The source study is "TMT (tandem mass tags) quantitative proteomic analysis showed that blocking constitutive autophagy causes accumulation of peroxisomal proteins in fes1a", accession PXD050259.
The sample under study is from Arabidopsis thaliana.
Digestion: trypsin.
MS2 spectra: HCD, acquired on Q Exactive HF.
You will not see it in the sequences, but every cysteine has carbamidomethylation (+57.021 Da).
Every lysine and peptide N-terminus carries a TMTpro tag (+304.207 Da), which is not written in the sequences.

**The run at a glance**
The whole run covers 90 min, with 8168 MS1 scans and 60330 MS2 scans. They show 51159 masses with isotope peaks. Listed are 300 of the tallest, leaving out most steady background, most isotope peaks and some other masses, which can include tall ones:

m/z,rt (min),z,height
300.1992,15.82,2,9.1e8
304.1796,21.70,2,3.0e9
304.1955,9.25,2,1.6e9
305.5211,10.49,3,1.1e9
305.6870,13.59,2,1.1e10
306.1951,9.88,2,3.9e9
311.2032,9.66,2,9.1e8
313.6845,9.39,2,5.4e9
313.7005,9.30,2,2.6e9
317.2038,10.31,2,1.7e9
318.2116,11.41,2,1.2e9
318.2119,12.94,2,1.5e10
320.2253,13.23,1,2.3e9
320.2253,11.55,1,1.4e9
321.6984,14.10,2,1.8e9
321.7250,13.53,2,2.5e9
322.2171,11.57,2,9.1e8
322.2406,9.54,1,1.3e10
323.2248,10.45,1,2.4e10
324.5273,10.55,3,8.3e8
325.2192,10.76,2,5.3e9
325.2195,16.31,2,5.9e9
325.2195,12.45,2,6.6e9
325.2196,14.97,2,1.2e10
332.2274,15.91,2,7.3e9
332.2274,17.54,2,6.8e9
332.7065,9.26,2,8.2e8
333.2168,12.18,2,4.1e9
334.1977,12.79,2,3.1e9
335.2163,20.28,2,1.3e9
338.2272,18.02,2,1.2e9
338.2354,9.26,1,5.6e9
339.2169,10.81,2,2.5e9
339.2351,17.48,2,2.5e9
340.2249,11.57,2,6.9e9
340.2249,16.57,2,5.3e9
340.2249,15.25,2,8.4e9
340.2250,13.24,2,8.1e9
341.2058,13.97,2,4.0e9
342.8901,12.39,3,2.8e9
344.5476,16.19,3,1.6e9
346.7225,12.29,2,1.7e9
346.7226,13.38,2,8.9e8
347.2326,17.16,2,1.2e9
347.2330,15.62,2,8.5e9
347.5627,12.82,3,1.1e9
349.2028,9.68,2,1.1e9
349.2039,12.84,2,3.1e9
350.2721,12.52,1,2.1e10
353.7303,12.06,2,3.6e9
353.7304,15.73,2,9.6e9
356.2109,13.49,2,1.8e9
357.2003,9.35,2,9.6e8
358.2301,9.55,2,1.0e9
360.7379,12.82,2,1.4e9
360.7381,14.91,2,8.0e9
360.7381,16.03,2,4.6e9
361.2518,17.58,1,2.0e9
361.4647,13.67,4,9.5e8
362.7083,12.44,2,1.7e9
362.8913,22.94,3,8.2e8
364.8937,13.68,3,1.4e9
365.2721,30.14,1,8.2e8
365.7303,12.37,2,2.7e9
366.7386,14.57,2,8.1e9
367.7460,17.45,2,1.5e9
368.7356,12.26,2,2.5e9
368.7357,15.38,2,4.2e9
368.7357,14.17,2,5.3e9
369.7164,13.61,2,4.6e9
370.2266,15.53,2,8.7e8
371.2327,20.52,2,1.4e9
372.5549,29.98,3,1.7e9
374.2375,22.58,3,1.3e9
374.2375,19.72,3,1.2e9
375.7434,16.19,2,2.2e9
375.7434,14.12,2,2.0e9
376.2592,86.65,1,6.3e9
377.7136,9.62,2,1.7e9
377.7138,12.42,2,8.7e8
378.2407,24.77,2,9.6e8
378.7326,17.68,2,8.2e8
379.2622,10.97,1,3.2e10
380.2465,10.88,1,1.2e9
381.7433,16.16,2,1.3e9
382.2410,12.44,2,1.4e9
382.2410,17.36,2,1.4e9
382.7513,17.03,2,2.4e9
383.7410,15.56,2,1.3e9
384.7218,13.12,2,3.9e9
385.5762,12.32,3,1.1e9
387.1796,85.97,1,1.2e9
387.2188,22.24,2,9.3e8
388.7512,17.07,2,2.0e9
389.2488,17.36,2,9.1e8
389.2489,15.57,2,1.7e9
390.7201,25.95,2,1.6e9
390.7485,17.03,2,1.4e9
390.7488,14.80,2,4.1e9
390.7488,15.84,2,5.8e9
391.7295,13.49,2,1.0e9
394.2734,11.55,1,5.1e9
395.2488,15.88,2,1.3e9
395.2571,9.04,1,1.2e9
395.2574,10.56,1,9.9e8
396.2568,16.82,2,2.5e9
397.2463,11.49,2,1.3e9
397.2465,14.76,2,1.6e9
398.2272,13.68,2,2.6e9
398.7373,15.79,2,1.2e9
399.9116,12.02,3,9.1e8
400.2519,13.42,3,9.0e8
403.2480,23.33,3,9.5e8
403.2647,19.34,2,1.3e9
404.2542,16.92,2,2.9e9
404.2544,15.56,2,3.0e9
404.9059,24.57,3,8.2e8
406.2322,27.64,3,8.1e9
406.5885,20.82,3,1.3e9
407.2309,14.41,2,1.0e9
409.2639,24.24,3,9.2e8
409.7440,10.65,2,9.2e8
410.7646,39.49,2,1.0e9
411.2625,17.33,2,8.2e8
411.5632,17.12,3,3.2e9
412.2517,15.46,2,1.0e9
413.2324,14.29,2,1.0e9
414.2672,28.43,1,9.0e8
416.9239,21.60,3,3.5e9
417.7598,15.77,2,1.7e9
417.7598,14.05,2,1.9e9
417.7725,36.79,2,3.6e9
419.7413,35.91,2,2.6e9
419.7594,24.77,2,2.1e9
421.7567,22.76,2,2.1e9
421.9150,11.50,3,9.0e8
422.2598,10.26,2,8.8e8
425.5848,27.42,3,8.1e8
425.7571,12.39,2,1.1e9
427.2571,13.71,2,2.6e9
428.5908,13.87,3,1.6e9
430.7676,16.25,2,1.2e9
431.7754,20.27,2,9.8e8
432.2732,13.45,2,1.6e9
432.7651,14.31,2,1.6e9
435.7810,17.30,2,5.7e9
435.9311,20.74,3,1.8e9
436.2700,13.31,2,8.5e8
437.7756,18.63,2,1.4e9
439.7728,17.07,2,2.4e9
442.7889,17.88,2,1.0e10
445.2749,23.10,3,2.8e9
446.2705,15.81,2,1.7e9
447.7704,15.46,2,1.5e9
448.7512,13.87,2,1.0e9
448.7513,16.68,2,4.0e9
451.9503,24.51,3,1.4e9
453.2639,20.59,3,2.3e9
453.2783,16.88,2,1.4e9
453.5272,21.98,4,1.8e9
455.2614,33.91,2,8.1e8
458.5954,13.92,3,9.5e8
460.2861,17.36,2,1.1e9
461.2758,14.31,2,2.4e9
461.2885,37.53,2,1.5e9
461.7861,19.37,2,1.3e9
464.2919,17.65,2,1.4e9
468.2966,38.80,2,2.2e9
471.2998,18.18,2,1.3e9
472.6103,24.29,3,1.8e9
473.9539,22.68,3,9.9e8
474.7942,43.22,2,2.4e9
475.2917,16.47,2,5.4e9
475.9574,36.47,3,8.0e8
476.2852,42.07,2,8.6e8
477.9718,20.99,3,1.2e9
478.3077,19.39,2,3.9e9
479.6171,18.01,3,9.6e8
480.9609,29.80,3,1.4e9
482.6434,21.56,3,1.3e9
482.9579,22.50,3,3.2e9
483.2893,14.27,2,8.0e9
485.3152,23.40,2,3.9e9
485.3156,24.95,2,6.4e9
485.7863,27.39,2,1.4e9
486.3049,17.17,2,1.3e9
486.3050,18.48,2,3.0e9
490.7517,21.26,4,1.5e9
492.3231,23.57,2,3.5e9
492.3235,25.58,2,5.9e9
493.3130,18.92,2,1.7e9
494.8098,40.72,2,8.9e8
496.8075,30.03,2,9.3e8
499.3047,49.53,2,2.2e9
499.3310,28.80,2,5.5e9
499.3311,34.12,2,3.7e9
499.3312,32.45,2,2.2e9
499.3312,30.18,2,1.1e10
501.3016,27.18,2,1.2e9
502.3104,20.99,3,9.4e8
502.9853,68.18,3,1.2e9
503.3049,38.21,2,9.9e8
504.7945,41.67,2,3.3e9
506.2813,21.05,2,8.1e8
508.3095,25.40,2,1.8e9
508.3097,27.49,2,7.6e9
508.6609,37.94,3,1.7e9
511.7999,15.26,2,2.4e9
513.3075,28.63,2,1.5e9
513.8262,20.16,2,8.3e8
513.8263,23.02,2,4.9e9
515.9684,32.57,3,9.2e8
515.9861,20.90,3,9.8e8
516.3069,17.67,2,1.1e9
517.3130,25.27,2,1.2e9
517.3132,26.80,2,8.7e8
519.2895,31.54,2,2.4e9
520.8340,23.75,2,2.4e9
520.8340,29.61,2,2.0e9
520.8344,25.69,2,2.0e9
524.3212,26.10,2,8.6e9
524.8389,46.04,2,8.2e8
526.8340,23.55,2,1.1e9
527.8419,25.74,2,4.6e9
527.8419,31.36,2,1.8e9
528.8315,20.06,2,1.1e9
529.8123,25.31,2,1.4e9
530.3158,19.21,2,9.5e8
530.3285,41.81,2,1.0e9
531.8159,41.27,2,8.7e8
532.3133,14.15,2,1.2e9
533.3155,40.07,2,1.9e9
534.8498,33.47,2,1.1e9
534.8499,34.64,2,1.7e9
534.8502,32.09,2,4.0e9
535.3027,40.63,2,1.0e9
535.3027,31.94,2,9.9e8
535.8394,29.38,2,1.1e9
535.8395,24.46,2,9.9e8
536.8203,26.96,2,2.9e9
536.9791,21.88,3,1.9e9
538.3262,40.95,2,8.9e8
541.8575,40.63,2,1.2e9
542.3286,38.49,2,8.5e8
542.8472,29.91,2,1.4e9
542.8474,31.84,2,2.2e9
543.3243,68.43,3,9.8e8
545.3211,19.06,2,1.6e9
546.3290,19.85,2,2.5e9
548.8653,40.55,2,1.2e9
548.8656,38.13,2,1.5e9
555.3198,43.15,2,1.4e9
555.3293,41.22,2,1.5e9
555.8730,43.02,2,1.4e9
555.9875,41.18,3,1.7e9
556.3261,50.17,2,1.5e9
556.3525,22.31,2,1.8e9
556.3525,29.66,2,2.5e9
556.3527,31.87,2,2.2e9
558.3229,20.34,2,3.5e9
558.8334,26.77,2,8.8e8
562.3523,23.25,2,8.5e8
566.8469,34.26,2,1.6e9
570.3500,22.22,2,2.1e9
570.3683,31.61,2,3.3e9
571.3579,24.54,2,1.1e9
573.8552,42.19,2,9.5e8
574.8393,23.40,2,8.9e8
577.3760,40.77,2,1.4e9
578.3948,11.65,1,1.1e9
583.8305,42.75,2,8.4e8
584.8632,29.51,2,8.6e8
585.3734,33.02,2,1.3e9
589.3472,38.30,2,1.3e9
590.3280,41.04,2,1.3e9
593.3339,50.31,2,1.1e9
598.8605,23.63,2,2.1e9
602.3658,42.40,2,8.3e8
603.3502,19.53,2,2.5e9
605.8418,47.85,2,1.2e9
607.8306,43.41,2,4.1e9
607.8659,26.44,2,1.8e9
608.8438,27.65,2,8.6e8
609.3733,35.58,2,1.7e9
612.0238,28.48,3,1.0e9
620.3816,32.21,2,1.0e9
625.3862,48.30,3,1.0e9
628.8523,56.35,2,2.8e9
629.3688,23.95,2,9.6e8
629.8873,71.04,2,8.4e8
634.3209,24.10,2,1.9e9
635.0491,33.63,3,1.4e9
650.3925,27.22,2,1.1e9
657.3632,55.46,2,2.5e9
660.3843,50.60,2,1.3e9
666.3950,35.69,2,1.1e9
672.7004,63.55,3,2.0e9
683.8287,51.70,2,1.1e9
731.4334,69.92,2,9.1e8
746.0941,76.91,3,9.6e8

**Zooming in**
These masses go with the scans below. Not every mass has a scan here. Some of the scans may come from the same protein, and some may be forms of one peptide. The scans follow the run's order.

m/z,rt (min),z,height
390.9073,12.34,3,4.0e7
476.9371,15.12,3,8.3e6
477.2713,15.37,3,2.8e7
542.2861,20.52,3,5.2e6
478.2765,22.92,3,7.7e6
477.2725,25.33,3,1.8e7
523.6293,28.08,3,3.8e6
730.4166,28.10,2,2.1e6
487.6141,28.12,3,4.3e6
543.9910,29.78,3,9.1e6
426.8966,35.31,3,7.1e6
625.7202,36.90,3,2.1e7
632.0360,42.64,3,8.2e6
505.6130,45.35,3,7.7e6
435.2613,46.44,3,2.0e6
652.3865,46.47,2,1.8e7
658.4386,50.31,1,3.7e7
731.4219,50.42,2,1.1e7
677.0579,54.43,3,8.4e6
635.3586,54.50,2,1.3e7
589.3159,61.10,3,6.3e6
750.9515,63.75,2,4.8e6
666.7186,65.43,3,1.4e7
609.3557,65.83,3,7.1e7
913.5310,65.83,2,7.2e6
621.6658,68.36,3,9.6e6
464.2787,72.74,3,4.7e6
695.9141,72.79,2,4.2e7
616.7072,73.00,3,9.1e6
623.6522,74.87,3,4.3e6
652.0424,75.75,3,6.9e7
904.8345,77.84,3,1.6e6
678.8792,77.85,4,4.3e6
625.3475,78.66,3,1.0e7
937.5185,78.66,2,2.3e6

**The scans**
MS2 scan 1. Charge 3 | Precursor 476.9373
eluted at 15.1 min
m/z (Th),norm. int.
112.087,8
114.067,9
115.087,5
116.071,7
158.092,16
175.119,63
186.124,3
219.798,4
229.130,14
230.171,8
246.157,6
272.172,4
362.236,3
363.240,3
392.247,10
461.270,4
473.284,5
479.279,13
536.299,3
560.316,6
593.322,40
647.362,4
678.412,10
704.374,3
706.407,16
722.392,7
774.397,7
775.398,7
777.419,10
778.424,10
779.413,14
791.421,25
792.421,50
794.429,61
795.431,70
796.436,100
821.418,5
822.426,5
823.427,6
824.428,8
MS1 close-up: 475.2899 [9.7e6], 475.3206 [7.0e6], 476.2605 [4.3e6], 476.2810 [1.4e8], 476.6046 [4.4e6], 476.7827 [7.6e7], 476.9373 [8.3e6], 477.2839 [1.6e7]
Assignment: SSPAPTTHVAR as its M+1 isotope
Posterior probability: 99%
Protein: Nuclear transport factor 2 (NTF2, Q9FME2)
Explained peaks: 175.119 y1; 246.157 y2; 392.247 b1; 479.279 b2; 158.092 y1-17; 229.130 y2-17; 461.270 b2-18; 112.087 imm R-17

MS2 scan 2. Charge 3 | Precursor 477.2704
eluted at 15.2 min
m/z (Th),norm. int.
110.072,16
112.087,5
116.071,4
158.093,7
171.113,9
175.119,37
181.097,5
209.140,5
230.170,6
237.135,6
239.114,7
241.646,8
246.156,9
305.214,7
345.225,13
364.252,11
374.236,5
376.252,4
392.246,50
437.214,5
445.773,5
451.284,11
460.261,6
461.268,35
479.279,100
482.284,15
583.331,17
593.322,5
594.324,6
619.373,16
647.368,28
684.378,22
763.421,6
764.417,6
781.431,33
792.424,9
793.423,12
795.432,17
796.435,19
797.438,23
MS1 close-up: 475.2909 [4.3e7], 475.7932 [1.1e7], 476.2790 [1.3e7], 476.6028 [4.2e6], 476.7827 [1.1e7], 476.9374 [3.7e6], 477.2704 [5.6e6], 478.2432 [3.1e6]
Assignment: SSPAPTTHVAR as its M+2 isotope
Posterior probability: 99%
Protein: Nuclear transport factor 2 (NTF2, Q9FME2)
Explained peaks: 175.119 y1; 246.156 y2; 345.225 y3; 482.284 y4; 241.646 y4^2+; 583.331 y5; 684.378 y6; 781.431 y7; 392.246 b1; 479.279 b2; 647.368 b4; 158.093 y1-17; 763.421 y7-18; 461.268 b2-18; 364.252 a1; 451.284 a2; 619.373 a4; 171.113 int. VA; 209.140 int. HV-28; 237.135 int. HV; 239.114 int. TH; 437.214 int. PTTH; 110.072 imm H; 112.087 imm R-17; 305.214 intact tag

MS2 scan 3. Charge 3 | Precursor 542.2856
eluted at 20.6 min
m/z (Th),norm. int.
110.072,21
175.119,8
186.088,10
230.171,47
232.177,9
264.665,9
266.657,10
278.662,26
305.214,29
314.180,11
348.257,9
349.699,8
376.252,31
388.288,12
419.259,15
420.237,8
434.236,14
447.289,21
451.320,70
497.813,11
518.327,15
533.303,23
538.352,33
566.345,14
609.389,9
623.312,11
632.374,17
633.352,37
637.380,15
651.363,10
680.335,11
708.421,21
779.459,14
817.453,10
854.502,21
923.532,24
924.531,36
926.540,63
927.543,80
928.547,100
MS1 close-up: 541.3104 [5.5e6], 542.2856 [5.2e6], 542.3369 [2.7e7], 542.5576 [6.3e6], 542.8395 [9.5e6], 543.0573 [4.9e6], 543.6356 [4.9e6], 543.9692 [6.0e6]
Assignment: TCGGQGQVVASTR
Posterior probability: 90%
Protein: Uncharacterized protein (C24_LOCUS20762, A0A5S9Y0X2)
Explained peaks: 175.119 y1; 434.236 y4; 533.303 y5; 632.374 y6; 817.453 y8; 623.312 b3; 680.335 b4; 305.214 intact tag

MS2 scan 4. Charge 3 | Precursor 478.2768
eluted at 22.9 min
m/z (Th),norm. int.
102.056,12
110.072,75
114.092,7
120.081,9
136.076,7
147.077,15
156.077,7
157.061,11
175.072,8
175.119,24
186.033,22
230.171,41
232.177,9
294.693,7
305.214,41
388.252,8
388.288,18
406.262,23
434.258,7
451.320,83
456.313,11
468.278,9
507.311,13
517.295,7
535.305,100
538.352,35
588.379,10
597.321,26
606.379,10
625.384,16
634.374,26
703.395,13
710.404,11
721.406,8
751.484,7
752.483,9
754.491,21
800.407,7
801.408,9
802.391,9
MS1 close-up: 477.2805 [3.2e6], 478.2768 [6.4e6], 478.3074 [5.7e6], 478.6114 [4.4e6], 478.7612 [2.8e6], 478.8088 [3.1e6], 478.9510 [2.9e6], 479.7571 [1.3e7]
Assignment: TEVSSSSK
Posterior probability: 99%
Protein: Sec-independent protein translocase protein TATA, chloroplastic (TATA, Q9LKU2)
Explained peaks: 451.320 y1; 538.352 y2; 625.384 y3; 406.262 b1; 535.305 b2; 634.374 b3; 721.406 b4; 517.295 b2-18; 703.395 b4-18; 507.311 a2; 606.379 a3; 147.077 int. SS-28; 157.061 int. SS-18; 175.072 int. SS; 102.056 imm E; 305.214 intact tag

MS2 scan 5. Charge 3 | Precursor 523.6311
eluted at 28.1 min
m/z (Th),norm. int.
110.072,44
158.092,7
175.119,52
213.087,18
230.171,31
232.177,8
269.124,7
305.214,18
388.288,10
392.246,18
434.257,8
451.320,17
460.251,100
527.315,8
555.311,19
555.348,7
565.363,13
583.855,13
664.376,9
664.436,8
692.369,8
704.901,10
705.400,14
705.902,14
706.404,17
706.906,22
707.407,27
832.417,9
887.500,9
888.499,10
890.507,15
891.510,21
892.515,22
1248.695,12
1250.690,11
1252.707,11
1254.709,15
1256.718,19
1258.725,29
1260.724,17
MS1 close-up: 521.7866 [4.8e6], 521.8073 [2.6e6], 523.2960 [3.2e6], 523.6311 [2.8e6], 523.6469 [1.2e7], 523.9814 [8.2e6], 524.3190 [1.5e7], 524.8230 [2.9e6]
Assignment: SYHPDVNK as its M+1 isotope
Posterior probability: 85%
Protein: Uncharacterized protein (C24_LOCUS20762, A0A5S9Y0X2)
Explained peaks: 451.320 y1; 565.363 y2; 664.436 y3; 392.246 b1; 555.311 b2; 692.369 b3; 527.315 a2; 664.376 a3; 110.072 imm H; 305.214 intact tag

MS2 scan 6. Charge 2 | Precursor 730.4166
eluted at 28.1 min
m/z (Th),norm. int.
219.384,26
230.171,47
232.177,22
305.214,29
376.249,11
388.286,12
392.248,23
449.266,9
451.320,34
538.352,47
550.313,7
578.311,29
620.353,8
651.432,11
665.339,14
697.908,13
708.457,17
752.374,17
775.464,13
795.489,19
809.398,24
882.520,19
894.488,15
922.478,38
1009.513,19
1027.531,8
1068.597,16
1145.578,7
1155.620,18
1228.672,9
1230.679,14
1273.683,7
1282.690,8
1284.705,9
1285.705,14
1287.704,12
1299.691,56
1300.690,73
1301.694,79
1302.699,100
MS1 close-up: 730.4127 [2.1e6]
Assignment: SGESSGLSK
Posterior probability: 99%
Protein: CBL-interacting serine/threonine-protein kinase 26 (CIPK26, Q84VQ3)
Explained peaks: 451.320 y1; 538.352 y2; 651.432 y3; 708.457 y4; 795.489 y5; 882.520 y6; 1068.597 y8; 392.248 b1; 449.266 b2; 578.311 b3; 665.339 b4; 752.374 b5; 809.398 b6; 922.478 b7; 1009.513 b8; 550.313 a3; 894.488 a7; 305.214 intact tag

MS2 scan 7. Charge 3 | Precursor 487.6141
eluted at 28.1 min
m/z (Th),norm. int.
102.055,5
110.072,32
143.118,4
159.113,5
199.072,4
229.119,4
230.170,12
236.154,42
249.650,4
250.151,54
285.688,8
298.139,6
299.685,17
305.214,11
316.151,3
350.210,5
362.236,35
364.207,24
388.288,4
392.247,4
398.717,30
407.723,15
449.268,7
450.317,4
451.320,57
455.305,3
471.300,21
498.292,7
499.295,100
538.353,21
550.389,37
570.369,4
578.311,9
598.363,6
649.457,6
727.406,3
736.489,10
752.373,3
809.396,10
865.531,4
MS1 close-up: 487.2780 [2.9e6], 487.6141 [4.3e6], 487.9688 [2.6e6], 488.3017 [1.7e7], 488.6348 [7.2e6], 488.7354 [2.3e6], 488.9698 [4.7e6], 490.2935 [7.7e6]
Assignment: SGESSGLSK as its M+1 isotope
Posterior probability: 99%
Protein: CBL-interacting serine/threonine-protein kinase 26 (CIPK26, Q84VQ3)
Explained peaks: 451.320 y1; 538.353 y2; 392.247 b1; 449.268 b2; 578.311 b3; 752.373 b5; 809.396 b6; 102.055 imm E; 305.214 intact tag

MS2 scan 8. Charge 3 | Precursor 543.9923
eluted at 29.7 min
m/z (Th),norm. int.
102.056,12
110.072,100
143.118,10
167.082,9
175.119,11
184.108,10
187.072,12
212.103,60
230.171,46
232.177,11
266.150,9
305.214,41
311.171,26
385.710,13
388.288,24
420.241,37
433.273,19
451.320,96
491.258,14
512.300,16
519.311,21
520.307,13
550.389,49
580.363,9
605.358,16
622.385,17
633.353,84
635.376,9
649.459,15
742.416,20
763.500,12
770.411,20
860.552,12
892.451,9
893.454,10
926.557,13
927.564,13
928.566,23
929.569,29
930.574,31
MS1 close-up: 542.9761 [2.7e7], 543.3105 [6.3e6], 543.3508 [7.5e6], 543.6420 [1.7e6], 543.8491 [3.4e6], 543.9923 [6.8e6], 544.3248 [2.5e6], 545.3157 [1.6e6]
Assignment: DVNHPNVVK
Posterior probability: 99%
Protein: Mitogen-activated protein kinase kinase 4 (MKK4, O80397)
Explained peaks: 451.320 y1; 550.389 y2; 649.459 y3; 763.500 y4; 860.552 y5; 420.241 b1; 519.311 b2; 633.353 b3; 770.411 b4; 385.710 b4^2+; 491.258 b6^2+; 605.358 a3; 742.416 a4; 184.108 int. PN-28; 212.103 int. PN; 311.171 int. PNV; 110.072 imm H; 305.214 intact tag

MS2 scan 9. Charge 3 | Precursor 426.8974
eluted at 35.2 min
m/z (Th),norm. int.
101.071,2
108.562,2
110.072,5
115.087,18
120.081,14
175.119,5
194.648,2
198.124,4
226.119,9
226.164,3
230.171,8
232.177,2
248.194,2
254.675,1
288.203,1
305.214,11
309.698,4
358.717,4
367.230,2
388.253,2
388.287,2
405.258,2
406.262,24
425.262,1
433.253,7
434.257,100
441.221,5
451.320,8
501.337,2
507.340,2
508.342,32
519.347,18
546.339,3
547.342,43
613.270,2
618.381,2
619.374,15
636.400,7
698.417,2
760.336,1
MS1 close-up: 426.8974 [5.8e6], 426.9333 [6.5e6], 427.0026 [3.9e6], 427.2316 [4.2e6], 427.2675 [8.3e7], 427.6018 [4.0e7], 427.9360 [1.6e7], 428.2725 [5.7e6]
Assignment: TLFGDHER
Posterior probability: 99%
Protein: Acetyl-coenzyme A synthetase, chloroplastic/glyoxysomal (ACS, B9DGD6)
Explained peaks: 175.119 y1; 441.221 y3; 613.270 y5; 760.336 y6; 406.262 b1; 519.347 b2; 501.337 b2-18; 110.072 imm H; 120.081 imm F; 305.214 intact tag

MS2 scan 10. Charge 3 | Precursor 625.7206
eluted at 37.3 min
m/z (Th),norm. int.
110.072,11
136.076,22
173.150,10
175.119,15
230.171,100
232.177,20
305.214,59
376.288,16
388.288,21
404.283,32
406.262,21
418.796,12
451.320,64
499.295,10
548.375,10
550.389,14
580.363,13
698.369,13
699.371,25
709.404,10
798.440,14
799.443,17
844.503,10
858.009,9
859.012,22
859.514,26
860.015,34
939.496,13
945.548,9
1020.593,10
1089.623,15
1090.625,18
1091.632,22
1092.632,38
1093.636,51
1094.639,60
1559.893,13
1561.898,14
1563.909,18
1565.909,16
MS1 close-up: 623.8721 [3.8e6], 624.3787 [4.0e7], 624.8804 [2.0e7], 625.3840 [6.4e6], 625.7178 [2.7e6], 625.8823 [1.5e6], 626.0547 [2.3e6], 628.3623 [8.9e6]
Assignment: VKVTEEEK as its M+1 isotope
Posterior probability: 99%
Protein: Srp40 C-terminal domain-containing protein (At5g57120, A0A178UMD7)
Explained peaks: 451.320 y1; 580.363 y2; 709.404 y3; 939.496 y5; 404.283 b1; 418.796 b2^2+; 376.288 a1; 305.214 intact tag

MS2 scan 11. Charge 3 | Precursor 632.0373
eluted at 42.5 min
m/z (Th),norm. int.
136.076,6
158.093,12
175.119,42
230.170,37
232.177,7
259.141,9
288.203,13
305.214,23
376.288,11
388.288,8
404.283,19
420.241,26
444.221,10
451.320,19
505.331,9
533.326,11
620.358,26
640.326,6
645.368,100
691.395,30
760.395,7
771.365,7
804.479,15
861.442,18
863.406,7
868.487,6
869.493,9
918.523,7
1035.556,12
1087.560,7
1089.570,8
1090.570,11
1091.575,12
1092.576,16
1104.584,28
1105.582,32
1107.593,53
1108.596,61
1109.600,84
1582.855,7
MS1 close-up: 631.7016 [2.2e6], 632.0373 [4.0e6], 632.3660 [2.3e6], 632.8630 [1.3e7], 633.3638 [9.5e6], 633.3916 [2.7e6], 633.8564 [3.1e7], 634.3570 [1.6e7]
Assignment: DAGAEDKFK as its M+1 isotope
Posterior probability: 55%
Protein: Uncharacterized protein (C24_LOCUS20762, A0A5S9Y0X2), if the peptide is right
Explained peaks: 451.320 y1; 420.241 b1; 863.406 b6; 305.214 intact tag

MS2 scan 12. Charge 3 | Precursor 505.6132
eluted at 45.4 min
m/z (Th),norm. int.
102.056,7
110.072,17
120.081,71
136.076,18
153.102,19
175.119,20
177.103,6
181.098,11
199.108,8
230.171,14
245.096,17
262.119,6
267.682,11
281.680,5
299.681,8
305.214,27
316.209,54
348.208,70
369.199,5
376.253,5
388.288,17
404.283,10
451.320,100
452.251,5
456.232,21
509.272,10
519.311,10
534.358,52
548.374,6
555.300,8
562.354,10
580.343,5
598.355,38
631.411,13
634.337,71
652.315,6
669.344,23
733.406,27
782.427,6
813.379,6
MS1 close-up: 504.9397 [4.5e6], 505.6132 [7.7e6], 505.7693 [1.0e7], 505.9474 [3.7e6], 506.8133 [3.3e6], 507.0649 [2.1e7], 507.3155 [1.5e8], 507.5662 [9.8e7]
Assignment: VDDVINVSGHR
Posterior probability: 99%
Protein: Acetyl-coenzyme A synthetase, chloroplastic/glyoxysomal (ACS, B9DGD6)
Explained peaks: 175.119 y1; 369.199 y3; 456.232 y4; 555.300 y5; 669.344 y6; 782.427 y7; 404.283 b1; 519.311 b2; 634.337 b3; 733.406 b4; 652.315 y6-17; 110.072 imm H; 305.214 intact tag

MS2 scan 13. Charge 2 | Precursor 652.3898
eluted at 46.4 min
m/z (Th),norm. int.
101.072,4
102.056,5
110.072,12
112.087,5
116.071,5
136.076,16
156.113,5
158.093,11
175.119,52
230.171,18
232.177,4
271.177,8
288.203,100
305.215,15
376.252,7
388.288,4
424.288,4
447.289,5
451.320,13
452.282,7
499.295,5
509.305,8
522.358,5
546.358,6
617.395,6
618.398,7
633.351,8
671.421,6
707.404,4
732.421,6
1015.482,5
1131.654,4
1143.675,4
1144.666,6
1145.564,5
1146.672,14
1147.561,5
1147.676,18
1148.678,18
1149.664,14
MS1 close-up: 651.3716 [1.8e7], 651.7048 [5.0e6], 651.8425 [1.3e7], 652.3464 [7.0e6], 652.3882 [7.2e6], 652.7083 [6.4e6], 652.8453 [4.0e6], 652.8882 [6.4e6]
Assignment: AQEVLGQVR
Posterior probability: 99%
Protein: Srp40 C-terminal domain-containing protein (At5g57120, A0A178UMD7)
Explained peaks: 175.119 y1; 671.421 y6; 376.252 b1; 633.351 b3; 732.421 b4; 158.093 y1-17; 101.072 imm Q; 102.056 imm E; 112.087 imm R-17; 305.215 intact tag

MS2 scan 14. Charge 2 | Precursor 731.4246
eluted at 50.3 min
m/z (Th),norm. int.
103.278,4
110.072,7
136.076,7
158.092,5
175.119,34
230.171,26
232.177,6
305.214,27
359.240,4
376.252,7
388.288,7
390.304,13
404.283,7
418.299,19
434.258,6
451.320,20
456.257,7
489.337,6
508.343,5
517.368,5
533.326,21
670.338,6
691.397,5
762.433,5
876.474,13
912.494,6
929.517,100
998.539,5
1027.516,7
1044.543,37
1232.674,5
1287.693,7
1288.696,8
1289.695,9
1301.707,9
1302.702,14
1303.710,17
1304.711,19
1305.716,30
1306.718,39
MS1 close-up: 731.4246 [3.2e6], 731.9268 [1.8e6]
Assignment: IN(+0.98)GTANINAIR
Posterior probability: 99%
Protein: protein-serine/threonine phosphatase (AT9943_LOCUS18827, A0A7G2F6K7)
Explained peaks: 175.119 y1; 359.240 y3; 929.517 y9; 1044.543 y10; 418.299 b1; 533.326 b2; 691.397 b4; 762.433 b5; 876.474 b6; 158.092 y1-17; 456.257 y4-17; 912.494 y9-17; 1027.516 y10-17; 390.304 a1; 305.214 intact tag

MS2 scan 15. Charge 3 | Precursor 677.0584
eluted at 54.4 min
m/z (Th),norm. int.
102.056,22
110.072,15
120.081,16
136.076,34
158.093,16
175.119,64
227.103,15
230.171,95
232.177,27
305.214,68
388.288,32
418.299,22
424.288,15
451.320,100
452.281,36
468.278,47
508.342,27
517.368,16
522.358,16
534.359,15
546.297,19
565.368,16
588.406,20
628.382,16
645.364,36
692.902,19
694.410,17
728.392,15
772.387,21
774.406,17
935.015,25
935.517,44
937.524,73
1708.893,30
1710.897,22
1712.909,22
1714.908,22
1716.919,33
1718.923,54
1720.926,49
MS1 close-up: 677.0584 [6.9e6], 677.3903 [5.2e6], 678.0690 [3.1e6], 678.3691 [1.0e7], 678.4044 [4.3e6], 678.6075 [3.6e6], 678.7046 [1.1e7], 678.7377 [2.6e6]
Assignment: FLEEKEVTAQAR
Posterior probability: 99%
Protein: Nuclear transport factor 2 (NTF2, Q9FME2)
Explained peaks: 175.119 y1; 546.297 y5; 645.364 y6; 774.406 y7; 452.281 b1; 565.368 b2; 694.410 b3; 628.382 b5^2+; 692.902 b6^2+; 158.093 y1-17; 424.288 a1; 102.056 imm E; 120.081 imm F; 305.214 intact tag

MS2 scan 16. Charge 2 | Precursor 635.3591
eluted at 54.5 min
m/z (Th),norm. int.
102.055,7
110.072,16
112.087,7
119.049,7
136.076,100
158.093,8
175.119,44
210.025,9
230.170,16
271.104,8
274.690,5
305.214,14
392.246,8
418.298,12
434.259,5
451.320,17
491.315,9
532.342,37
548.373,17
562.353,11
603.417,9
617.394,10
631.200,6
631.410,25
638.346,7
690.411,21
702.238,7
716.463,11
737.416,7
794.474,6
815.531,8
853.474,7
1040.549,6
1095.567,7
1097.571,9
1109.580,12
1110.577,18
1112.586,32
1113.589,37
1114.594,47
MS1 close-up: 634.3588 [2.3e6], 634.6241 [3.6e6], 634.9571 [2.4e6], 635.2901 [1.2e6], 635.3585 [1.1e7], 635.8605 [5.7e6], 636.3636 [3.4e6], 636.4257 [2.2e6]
Assignment: SVAQYLER
Posterior probability: 99%
Protein: Srp40 C-terminal domain-containing protein (At5g57120, A0A178UMD7)
Explained peaks: 175.119 y1; 392.246 b1; 491.315 b2; 562.353 b3; 690.411 b4; 853.474 b5; 158.093 y1-17; 102.055 imm E; 112.087 imm R-17; 136.076 imm Y; 305.214 intact tag

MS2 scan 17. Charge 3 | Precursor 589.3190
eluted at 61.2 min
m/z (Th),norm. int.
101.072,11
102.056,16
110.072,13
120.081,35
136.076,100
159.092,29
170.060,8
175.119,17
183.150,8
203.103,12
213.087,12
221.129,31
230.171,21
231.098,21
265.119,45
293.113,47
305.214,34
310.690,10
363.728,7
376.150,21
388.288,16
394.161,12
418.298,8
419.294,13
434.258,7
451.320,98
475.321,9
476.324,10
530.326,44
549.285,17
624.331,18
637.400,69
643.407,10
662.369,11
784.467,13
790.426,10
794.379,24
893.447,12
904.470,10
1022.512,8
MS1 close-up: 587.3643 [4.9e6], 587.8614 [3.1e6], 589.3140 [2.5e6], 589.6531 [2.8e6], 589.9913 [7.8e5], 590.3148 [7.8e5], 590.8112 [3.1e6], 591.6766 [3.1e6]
Assignment: PQLTEVSQQFER
Posterior probability: 80%
Protein: 26S proteasome non-ATPase regulatory subunit 8 homolog A (RPN12A, Q9SGW3), if the peptide is right
Explained peaks: 175.119 y1; 794.379 y6; 893.447 y7; 530.326 b2; 643.407 b3; 101.072 imm Q; 102.056 imm E; 120.081 imm F; 305.214 intact tag

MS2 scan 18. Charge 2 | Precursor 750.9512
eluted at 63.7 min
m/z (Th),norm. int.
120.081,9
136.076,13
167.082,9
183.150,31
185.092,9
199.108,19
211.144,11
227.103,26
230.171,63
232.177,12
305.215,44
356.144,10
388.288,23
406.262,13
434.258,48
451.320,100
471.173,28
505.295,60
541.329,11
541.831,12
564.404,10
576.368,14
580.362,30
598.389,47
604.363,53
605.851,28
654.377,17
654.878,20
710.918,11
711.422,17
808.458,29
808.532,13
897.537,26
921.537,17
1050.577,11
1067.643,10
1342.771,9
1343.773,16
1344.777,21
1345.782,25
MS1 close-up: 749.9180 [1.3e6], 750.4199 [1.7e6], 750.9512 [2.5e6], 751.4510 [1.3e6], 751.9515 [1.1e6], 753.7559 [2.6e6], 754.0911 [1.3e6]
Assignment: EAVFGIEK
Posterior probability: 99%
Protein: Uncharacterized protein (C24_LOCUS20762, A0A5S9Y0X2)
Explained peaks: 451.320 y1; 580.362 y2; 897.537 y5; 1067.643 y7; 434.258 b1; 505.295 b2; 604.363 b3; 808.458 b5; 921.537 b6; 1050.577 b7; 406.262 a1; 576.368 a3; 120.081 imm F; 305.215 intact tag

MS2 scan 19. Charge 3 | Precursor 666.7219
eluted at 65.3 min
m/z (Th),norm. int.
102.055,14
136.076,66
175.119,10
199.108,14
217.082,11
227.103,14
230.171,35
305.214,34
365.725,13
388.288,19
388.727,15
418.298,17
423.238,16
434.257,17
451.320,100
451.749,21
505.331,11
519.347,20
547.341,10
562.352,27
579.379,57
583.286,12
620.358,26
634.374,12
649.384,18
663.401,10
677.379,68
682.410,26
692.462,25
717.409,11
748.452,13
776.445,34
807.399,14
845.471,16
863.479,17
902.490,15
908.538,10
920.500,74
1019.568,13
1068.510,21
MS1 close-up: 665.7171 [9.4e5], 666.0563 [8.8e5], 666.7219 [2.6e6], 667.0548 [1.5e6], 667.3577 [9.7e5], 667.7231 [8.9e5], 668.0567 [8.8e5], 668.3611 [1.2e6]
Assignment: SLDGVSGVASEIQK
Posterior probability: 90%
Protein: NO-associated protein 1, chloroplastic/mitochondrial (NOA1, Q66GP9)
Explained peaks: 451.320 y1; 579.379 y2; 692.462 y3; 908.538 y5; 505.331 b2; 620.358 b3; 677.379 b4; 776.445 b5; 863.479 b6; 920.500 b7; 1019.568 b8; 562.352 y2-17; 845.471 b6-18; 902.490 b7-18; 649.384 a4; 748.452 a5; 217.082 int. SE; 102.055 imm E; 305.214 intact tag

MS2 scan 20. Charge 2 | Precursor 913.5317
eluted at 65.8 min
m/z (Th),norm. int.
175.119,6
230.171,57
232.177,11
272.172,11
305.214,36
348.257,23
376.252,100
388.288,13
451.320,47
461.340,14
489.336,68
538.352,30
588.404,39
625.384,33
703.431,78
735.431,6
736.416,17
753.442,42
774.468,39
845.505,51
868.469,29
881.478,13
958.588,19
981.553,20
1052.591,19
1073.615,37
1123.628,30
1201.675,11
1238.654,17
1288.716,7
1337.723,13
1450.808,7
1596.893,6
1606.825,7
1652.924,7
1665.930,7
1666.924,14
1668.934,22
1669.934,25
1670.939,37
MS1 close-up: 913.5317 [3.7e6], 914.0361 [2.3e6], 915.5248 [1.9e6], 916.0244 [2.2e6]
Assignment: AIVDAALDQSSK
Posterior probability: 99%
Protein: Acetyl-coenzyme A synthetase, chloroplastic/glyoxysomal (ACS, B9DGD6)
Explained peaks: 451.320 y1; 538.352 y2; 625.384 y3; 753.442 y4; 868.469 y5; 981.553 y6; 1052.591 y7; 1123.628 y8; 1238.654 y9; 1337.723 y10; 1450.808 y11; 376.252 b1; 489.336 b2; 588.404 b3; 703.431 b4; 774.468 b5; 845.505 b6; 958.588 b7; 1073.615 b8; 1201.675 b9; 1288.716 b10; 735.431 y4-18; 736.416 y4-17; 348.257 a1; 461.340 a2; 305.214 intact tag

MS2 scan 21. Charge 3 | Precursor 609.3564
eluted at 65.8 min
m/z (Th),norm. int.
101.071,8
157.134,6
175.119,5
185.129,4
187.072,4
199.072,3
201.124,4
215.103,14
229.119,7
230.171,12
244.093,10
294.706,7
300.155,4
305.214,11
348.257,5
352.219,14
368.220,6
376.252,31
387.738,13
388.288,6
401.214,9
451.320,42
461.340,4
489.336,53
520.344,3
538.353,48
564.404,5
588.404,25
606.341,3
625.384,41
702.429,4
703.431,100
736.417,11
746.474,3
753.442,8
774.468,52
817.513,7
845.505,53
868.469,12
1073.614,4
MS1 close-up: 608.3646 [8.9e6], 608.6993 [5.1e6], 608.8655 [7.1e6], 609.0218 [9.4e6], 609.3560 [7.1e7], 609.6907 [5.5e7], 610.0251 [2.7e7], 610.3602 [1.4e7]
The same neutral mass as scan 20, in a different charge state and at about the same time. Shared peaks include that scan's b5, b6, b8, y1, y2, y3, y4 and y5.
Assignment: AIVDAALDQSSK
Posterior probability: 99%
Protein: Acetyl-coenzyme A synthetase, chloroplastic/glyoxysomal (ACS, B9DGD6)
Explained peaks: 451.320 y1; 538.353 y2; 625.384 y3; 753.442 y4; 868.469 y5; 376.252 b1; 489.336 b2; 588.404 b3; 703.431 b4; 774.468 b5; 845.505 b6; 1073.614 b8; 520.344 y2-18; 736.417 y4-17; 368.220 y4-18^2+; 348.257 a1; 461.340 a2; 746.474 a5; 817.513 a6; 157.134 int. AL-28; 185.129 int. AL; 187.072 int. DA; 201.124 int. LD-28; 215.103 int. VD; 229.119 int. LD; 244.093 int. DQ; 300.155 int. ALD; 101.071 imm Q; 305.214 intact tag

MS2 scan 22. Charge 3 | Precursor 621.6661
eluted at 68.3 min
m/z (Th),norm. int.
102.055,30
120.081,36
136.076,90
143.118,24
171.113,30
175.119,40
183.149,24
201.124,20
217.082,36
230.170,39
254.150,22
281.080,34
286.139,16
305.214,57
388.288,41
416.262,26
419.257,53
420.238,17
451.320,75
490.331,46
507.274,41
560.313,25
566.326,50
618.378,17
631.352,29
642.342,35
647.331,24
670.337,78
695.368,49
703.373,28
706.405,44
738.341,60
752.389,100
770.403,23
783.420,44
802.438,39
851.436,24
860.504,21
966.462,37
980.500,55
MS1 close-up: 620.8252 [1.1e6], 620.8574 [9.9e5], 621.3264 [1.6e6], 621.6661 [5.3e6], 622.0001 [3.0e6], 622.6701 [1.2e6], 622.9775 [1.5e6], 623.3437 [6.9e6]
Assignment: EGSCPLLVATDVAAR
Posterior probability: 90%
Protein: DEAD-box ATP-dependent RNA helicase 5 (RH5, Q9C551)
Explained peaks: 175.119 y1; 416.262 y4; 703.373 y7; 802.438 y8; 738.341 b4; 102.055 imm E; 305.214 intact tag

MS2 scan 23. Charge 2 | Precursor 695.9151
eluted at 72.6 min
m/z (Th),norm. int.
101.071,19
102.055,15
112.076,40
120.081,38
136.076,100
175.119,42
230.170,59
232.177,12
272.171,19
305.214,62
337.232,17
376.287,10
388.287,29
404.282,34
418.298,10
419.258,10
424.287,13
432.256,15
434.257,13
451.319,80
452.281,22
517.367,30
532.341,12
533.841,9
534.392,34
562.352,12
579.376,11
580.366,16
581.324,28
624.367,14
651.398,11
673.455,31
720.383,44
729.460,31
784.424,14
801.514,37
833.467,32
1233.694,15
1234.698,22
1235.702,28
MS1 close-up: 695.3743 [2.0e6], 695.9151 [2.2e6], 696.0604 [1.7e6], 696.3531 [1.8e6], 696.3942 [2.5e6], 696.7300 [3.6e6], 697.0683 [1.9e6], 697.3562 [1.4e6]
Assignment: EIDTLVGIAR
Posterior probability: 70%
Runners-up: VMVEIRSPR (20%)
The fragments do not clearly separate these candidates.
Protein: LysM domain-containing GPI-anchored protein 1 (LYM1, Q93ZH0), if the peptide is right
Explained peaks, assuming the first: 175.119 y1; 729.460 y7; 434.257 b1; 102.055 imm E; 305.214 intact tag

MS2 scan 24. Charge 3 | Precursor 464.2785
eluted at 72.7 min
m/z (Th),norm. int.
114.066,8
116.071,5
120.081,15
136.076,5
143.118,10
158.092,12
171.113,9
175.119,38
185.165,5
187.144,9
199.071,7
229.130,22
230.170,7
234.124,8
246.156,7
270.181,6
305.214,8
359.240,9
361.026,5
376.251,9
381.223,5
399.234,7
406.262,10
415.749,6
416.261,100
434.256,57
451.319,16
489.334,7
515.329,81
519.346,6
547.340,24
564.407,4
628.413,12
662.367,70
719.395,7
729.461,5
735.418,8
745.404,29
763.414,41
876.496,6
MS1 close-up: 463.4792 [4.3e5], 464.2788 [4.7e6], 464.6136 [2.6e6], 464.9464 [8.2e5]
Assignment: EIDTLVGIAR
Posterior probability: 99%
Protein: LysM domain-containing GPI-anchored protein 1 (LYM1, Q93ZH0)
Explained peaks: 175.119 y1; 246.156 y2; 359.240 y3; 416.261 y4; 515.329 y5; 628.413 y6; 729.461 y7; 434.256 b1; 547.340 b2; 662.367 b3; 763.414 b4; 876.496 b5; 158.092 y1-17; 229.130 y2-17; 399.234 y4-17; 745.404 b4-18; 406.262 a1; 519.346 a2; 735.418 a4; 143.118 int. GI-28; 171.113 int. GI; 270.181 int. LVG; 305.214 intact tag

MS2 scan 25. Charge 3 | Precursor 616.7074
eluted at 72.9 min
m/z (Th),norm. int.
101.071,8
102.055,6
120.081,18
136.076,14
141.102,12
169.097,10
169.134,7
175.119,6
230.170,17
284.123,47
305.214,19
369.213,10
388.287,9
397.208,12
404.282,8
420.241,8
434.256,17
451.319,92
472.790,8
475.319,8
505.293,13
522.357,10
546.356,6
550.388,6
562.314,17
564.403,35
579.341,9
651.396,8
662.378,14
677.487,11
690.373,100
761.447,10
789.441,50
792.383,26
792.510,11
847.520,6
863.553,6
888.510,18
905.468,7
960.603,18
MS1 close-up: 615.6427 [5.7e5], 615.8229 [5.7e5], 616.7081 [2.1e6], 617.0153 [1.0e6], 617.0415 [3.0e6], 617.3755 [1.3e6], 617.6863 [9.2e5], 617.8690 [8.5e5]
Assignment: EAGQVVPADLLK
Posterior probability: 99%
Protein: DEAD-box ATP-dependent RNA helicase 5 (RH5, Q9C551)
Explained peaks: 451.319 y1; 564.403 y2; 677.487 y3; 792.510 y4; 863.553 y5; 960.603 y6; 434.256 b1; 505.293 b2; 562.314 b3; 690.373 b4; 789.441 b5; 888.510 b6; 662.378 a4; 761.447 a5; 141.102 int. PA-28; 169.097 int. PA; 284.123 int. PAD; 397.208 int. PADL; 101.071 imm Q; 102.055 imm E; 305.214 intact tag

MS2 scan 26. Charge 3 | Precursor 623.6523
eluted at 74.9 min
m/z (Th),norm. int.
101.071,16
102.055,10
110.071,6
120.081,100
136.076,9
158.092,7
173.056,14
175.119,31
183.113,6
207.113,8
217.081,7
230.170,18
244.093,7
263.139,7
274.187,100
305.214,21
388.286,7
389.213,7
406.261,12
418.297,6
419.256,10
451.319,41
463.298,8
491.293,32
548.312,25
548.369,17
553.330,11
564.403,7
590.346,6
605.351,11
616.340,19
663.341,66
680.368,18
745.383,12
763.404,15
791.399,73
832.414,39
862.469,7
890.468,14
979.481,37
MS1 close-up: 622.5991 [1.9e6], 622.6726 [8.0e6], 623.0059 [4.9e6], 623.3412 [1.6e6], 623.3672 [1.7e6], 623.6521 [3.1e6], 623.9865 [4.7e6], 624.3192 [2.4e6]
Assignment: WGDQVFSENLDVR
Posterior probability: 99%
Protein: Acetyl-coenzyme A synthetase, chloroplastic/glyoxysomal (ACS, B9DGD6)
Explained peaks: 175.119 y1; 274.187 y2; 389.213 y3; 616.340 y5; 745.383 y6; 832.414 y7; 979.481 y8; 491.293 b1; 548.312 b2; 663.341 b3; 791.399 b4; 890.468 b5; 158.092 y1-17; 463.298 a1; 763.404 a4; 862.469 a5; 173.056 int. GD; 217.081 int. SE; 244.093 int. DQ; 101.071 imm Q; 102.055 imm E; 120.081 imm F; 305.214 intact tag

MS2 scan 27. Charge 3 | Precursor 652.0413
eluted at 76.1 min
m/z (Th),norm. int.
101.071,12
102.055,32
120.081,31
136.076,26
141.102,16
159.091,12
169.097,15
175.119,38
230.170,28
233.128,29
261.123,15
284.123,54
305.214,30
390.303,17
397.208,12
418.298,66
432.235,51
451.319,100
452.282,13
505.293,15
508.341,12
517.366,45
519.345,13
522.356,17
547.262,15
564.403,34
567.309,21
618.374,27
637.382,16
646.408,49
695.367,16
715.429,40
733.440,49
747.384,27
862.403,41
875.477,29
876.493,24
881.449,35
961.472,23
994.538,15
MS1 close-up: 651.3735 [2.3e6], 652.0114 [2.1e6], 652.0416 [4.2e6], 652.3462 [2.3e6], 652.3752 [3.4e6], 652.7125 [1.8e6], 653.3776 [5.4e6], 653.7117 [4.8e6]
Assignment: EALEQVVMLDAK
Posterior probability: 50%
Runners-up: LTAIEQDEEGLK (10%)
The fragments do not clearly separate these candidates.
Protein: Uncharacterized protein (AN1_LOCUS1030, A0A654E8H0), if the peptide is right
Explained peaks, assuming the first: 451.319 y1; 522.356 y2; 637.382 y3; 505.293 b2; 618.374 b3; 875.477 b5; 733.440 y4-17; 101.071 imm Q; 102.055 imm E; 305.214 intact tag
Likely interfering peptide: LVESPYVDSIDWAR, 3+, precursor 652.01. Ions: 175.119 y1; 432.235 y3; 517.366 b2; 547.262 y4; 646.408 b3; 862.403 y7; 961.472 y8

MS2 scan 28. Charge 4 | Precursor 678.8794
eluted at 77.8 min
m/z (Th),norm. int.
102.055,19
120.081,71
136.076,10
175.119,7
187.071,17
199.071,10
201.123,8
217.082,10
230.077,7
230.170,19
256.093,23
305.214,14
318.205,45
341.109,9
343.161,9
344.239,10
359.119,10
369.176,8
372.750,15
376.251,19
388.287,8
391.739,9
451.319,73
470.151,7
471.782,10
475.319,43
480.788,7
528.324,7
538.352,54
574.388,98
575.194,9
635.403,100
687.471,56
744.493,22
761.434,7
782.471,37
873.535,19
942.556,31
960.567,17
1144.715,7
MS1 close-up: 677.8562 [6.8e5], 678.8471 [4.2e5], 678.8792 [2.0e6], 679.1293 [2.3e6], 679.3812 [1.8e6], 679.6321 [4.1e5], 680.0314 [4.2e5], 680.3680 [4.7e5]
Assignment: AVVLGESLASEENDLVFPSK
Posterior probability: 99%
Protein: Acetyl-coenzyme A synthetase, chloroplastic/glyoxysomal (ACS, B9DGD6)
Explained peaks: 451.319 y1; 538.352 y2; 635.403 y3; 318.205 y3^2+; 782.471 y4; 391.739 y4^2+; 376.251 b1; 475.319 b2; 574.388 b3; 687.471 b4; 744.493 b5; 873.535 b6; 960.567 b7; 942.556 b7-18; 187.071 int. GE; 199.071 int. ES-18; 201.123 int. SL; 217.082 int. ES; 230.077 int. ND; 341.109 int. END-18; 343.161 int. NDL; 359.119 int. END; 102.055 imm E; 120.081 imm F; 305.214 intact tag

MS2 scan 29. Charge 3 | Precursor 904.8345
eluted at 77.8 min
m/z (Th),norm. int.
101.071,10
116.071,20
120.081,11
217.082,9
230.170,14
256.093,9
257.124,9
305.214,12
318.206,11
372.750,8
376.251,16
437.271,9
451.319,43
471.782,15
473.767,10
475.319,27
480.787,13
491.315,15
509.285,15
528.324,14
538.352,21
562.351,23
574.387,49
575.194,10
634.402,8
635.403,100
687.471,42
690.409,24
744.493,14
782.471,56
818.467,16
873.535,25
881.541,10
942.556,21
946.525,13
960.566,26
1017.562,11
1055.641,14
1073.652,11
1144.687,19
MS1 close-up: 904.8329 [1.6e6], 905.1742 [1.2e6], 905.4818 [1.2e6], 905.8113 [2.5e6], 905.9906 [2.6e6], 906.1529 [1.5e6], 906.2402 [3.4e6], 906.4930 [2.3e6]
The same neutral mass as scan 28, in a different charge state and at about the same time. The peaks in common include scan 28's b5, b6, b7, y1, y2, y3, y3^2+ and y4.
Assignment: AVVLGESLASEENDLVFPSK
Posterior probability: 99%
Protein: Acetyl-coenzyme A synthetase, chloroplastic/glyoxysomal (ACS, B9DGD6)
Explained peaks: 451.319 y1; 538.352 y2; 635.403 y3; 318.206 y3^2+; 782.471 y4; 881.541 y5; 376.251 b1; 475.319 b2; 574.387 b3; 687.471 b4; 744.493 b5; 873.535 b6; 960.566 b7; 1073.652 b8; 1144.687 b9; 942.556 b7-18; 1055.641 b8-18; 217.082 int. ES; 120.081 imm F; 305.214 intact tag

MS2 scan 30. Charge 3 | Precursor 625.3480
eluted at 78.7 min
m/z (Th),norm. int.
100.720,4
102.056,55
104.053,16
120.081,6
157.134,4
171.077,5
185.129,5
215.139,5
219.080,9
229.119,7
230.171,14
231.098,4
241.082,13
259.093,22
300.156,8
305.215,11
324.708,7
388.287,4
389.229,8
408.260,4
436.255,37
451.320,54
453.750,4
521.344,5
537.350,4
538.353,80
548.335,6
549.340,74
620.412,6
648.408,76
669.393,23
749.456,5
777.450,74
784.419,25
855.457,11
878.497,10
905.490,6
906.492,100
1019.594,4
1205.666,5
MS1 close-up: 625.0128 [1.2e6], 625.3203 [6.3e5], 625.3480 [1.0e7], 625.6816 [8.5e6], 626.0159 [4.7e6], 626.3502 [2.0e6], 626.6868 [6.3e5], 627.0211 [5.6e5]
Assignment: MLVEELADMSK
Posterior probability: 99%
Protein: Uncharacterized protein (C24_LOCUS20762, A0A5S9Y0X2)
Explained peaks: 451.320 y1; 538.353 y2; 669.393 y3; 784.419 y4; 855.457 y5; 436.255 b1; 549.340 b2; 648.408 b3; 777.450 b4; 906.492 b5; 408.260 a1; 521.344 a2; 620.412 a3; 749.456 a4; 878.497 a5; 157.134 int. LA-28; 185.129 int. LA; 219.080 int. MS; 229.119 int. VE; 231.098 int. EE-28; 241.082 int. EE-18; 259.093 int. EE; 300.156 int. LAD; 102.056 imm E; 104.053 imm M; 305.215 intact tag

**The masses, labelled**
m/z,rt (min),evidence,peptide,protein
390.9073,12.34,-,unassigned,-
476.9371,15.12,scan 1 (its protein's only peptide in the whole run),SSPAPTTHVAR as its M+1 isotope,NTF2 (rests on one peptide)
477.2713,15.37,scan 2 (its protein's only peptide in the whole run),SSPAPTTHVAR as its M+2 isotope,NTF2 (rests on one peptide)
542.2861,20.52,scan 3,TCGGQGQVVASTR,Uncharacterized protein (A0A5S9Y0X2)
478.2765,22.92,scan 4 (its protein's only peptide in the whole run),TEVSSSSK,TATA (rests on one peptide)
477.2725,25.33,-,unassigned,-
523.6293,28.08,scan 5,SYHPDVNK as its M+1 isotope,Uncharacterized protein (A0A5S9Y0X2)
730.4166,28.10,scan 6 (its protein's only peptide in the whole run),SGESSGLSK,CIPK26 (rests on one peptide)
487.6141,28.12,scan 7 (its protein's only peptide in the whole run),SGESSGLSK as its M+1 isotope,CIPK26 (rests on one peptide)
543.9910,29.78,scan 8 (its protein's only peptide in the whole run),DVNHPNVVK,MKK4 (rests on one peptide)
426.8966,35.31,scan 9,TLFGDHER,ACS
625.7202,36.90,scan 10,VKVTEEEK as its M+1 isotope,Srp40 C-terminal domain-containing protein (A0A178UMD7)
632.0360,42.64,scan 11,DAGAEDKFK as its M+1 isotope (uncertain),"Uncharacterized protein (A0A5S9Y0X2), if the peptide is right"
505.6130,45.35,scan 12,VDDVINVSGHR,ACS
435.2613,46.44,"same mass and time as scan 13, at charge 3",AQEVLGQVR,Srp40 C-terminal domain-containing protein (A0A178UMD7)
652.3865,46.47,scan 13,AQEVLGQVR,Srp40 C-terminal domain-containing protein (A0A178UMD7)
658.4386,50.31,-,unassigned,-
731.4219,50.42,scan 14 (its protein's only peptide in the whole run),IN(+0.98)GTANINAIR,protein-serine/threonine phosphatase (A0A7G2F6K7) (rests on one peptide)
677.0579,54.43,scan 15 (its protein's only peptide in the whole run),FLEEKEVTAQAR,NTF2 (rests on one peptide)
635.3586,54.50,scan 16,SVAQYLER,Srp40 C-terminal domain-containing protein (A0A178UMD7)
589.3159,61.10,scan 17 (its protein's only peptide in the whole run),PQLTEVSQQFER (uncertain),"RPN12A, if the peptide is right (rests on one peptide)"
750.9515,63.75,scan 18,EAVFGIEK,Uncharacterized protein (A0A5S9Y0X2)
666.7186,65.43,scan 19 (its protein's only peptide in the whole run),SLDGVSGVASEIQK,NOA1 (rests on one peptide)
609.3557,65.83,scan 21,AIVDAALDQSSK,ACS
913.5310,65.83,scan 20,AIVDAALDQSSK,ACS
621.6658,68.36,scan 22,EGSCPLLVATDVAAR,RH5
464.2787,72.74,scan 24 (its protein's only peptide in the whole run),EIDTLVGIAR,LYM1 (rests on one peptide)
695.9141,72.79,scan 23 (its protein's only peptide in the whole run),EIDTLVGIAR (uncertain),"LYM1, if the peptide is right (rests on one peptide)"
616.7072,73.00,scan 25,EAGQVVPADLLK,RH5
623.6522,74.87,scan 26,WGDQVFSENLDVR,ACS
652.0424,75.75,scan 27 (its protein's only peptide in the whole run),EALEQVVMLDAK (uncertain),"Uncharacterized protein (A0A654E8H0), if the peptide is right (rests on one peptide)"
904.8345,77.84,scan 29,AVVLGESLASEENDLVFPSK,ACS
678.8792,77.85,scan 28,AVVLGESLASEENDLVFPSK,ACS
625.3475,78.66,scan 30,MLVEELADMSK,Uncharacterized protein (A0A5S9Y0X2)
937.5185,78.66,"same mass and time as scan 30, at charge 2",MLVEELADMSK,Uncharacterized protein (A0A5S9Y0X2)

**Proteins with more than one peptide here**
- Scans 1, 2 and 15: 2 peptides of Nuclear transport factor 2 (NTF2, Q9FME2). These scans cover residues 131-142 and 239-249 of its 460 residues.
- Scans 3, 5, 18 and 30: 4 peptides of Uncharacterized protein (C24_LOCUS20762, A0A5S9Y0X2). These scans cover residues 130-137, 232-239, 268-280 and 448-458 of its 466 residues. Scan 11 may belong here too.
- Scans 9, 12, 20, 21, 26, 28 and 29: 5 peptides of Acetyl-coenzyme A synthetase, chloroplastic/glyoxysomal (ACS, B9DGD6). These scans cover residues 77-96, 138-150, 290-301, 572-579 and 612-622 of its 743 residues.
- Scans 10, 13 and 16: 3 peptides of Srp40 C-terminal domain-containing protein (At5g57120, A0A178UMD7). These scans cover residues 21-28, 132-139 and 285-293 of its 330 residues.
- Scans 22 and 25: 2 peptides of DEAD-box ATP-dependent RNA helicase 5 (RH5, Q9C551). These scans cover residues 414-428 and 487-498 of its 537 residues.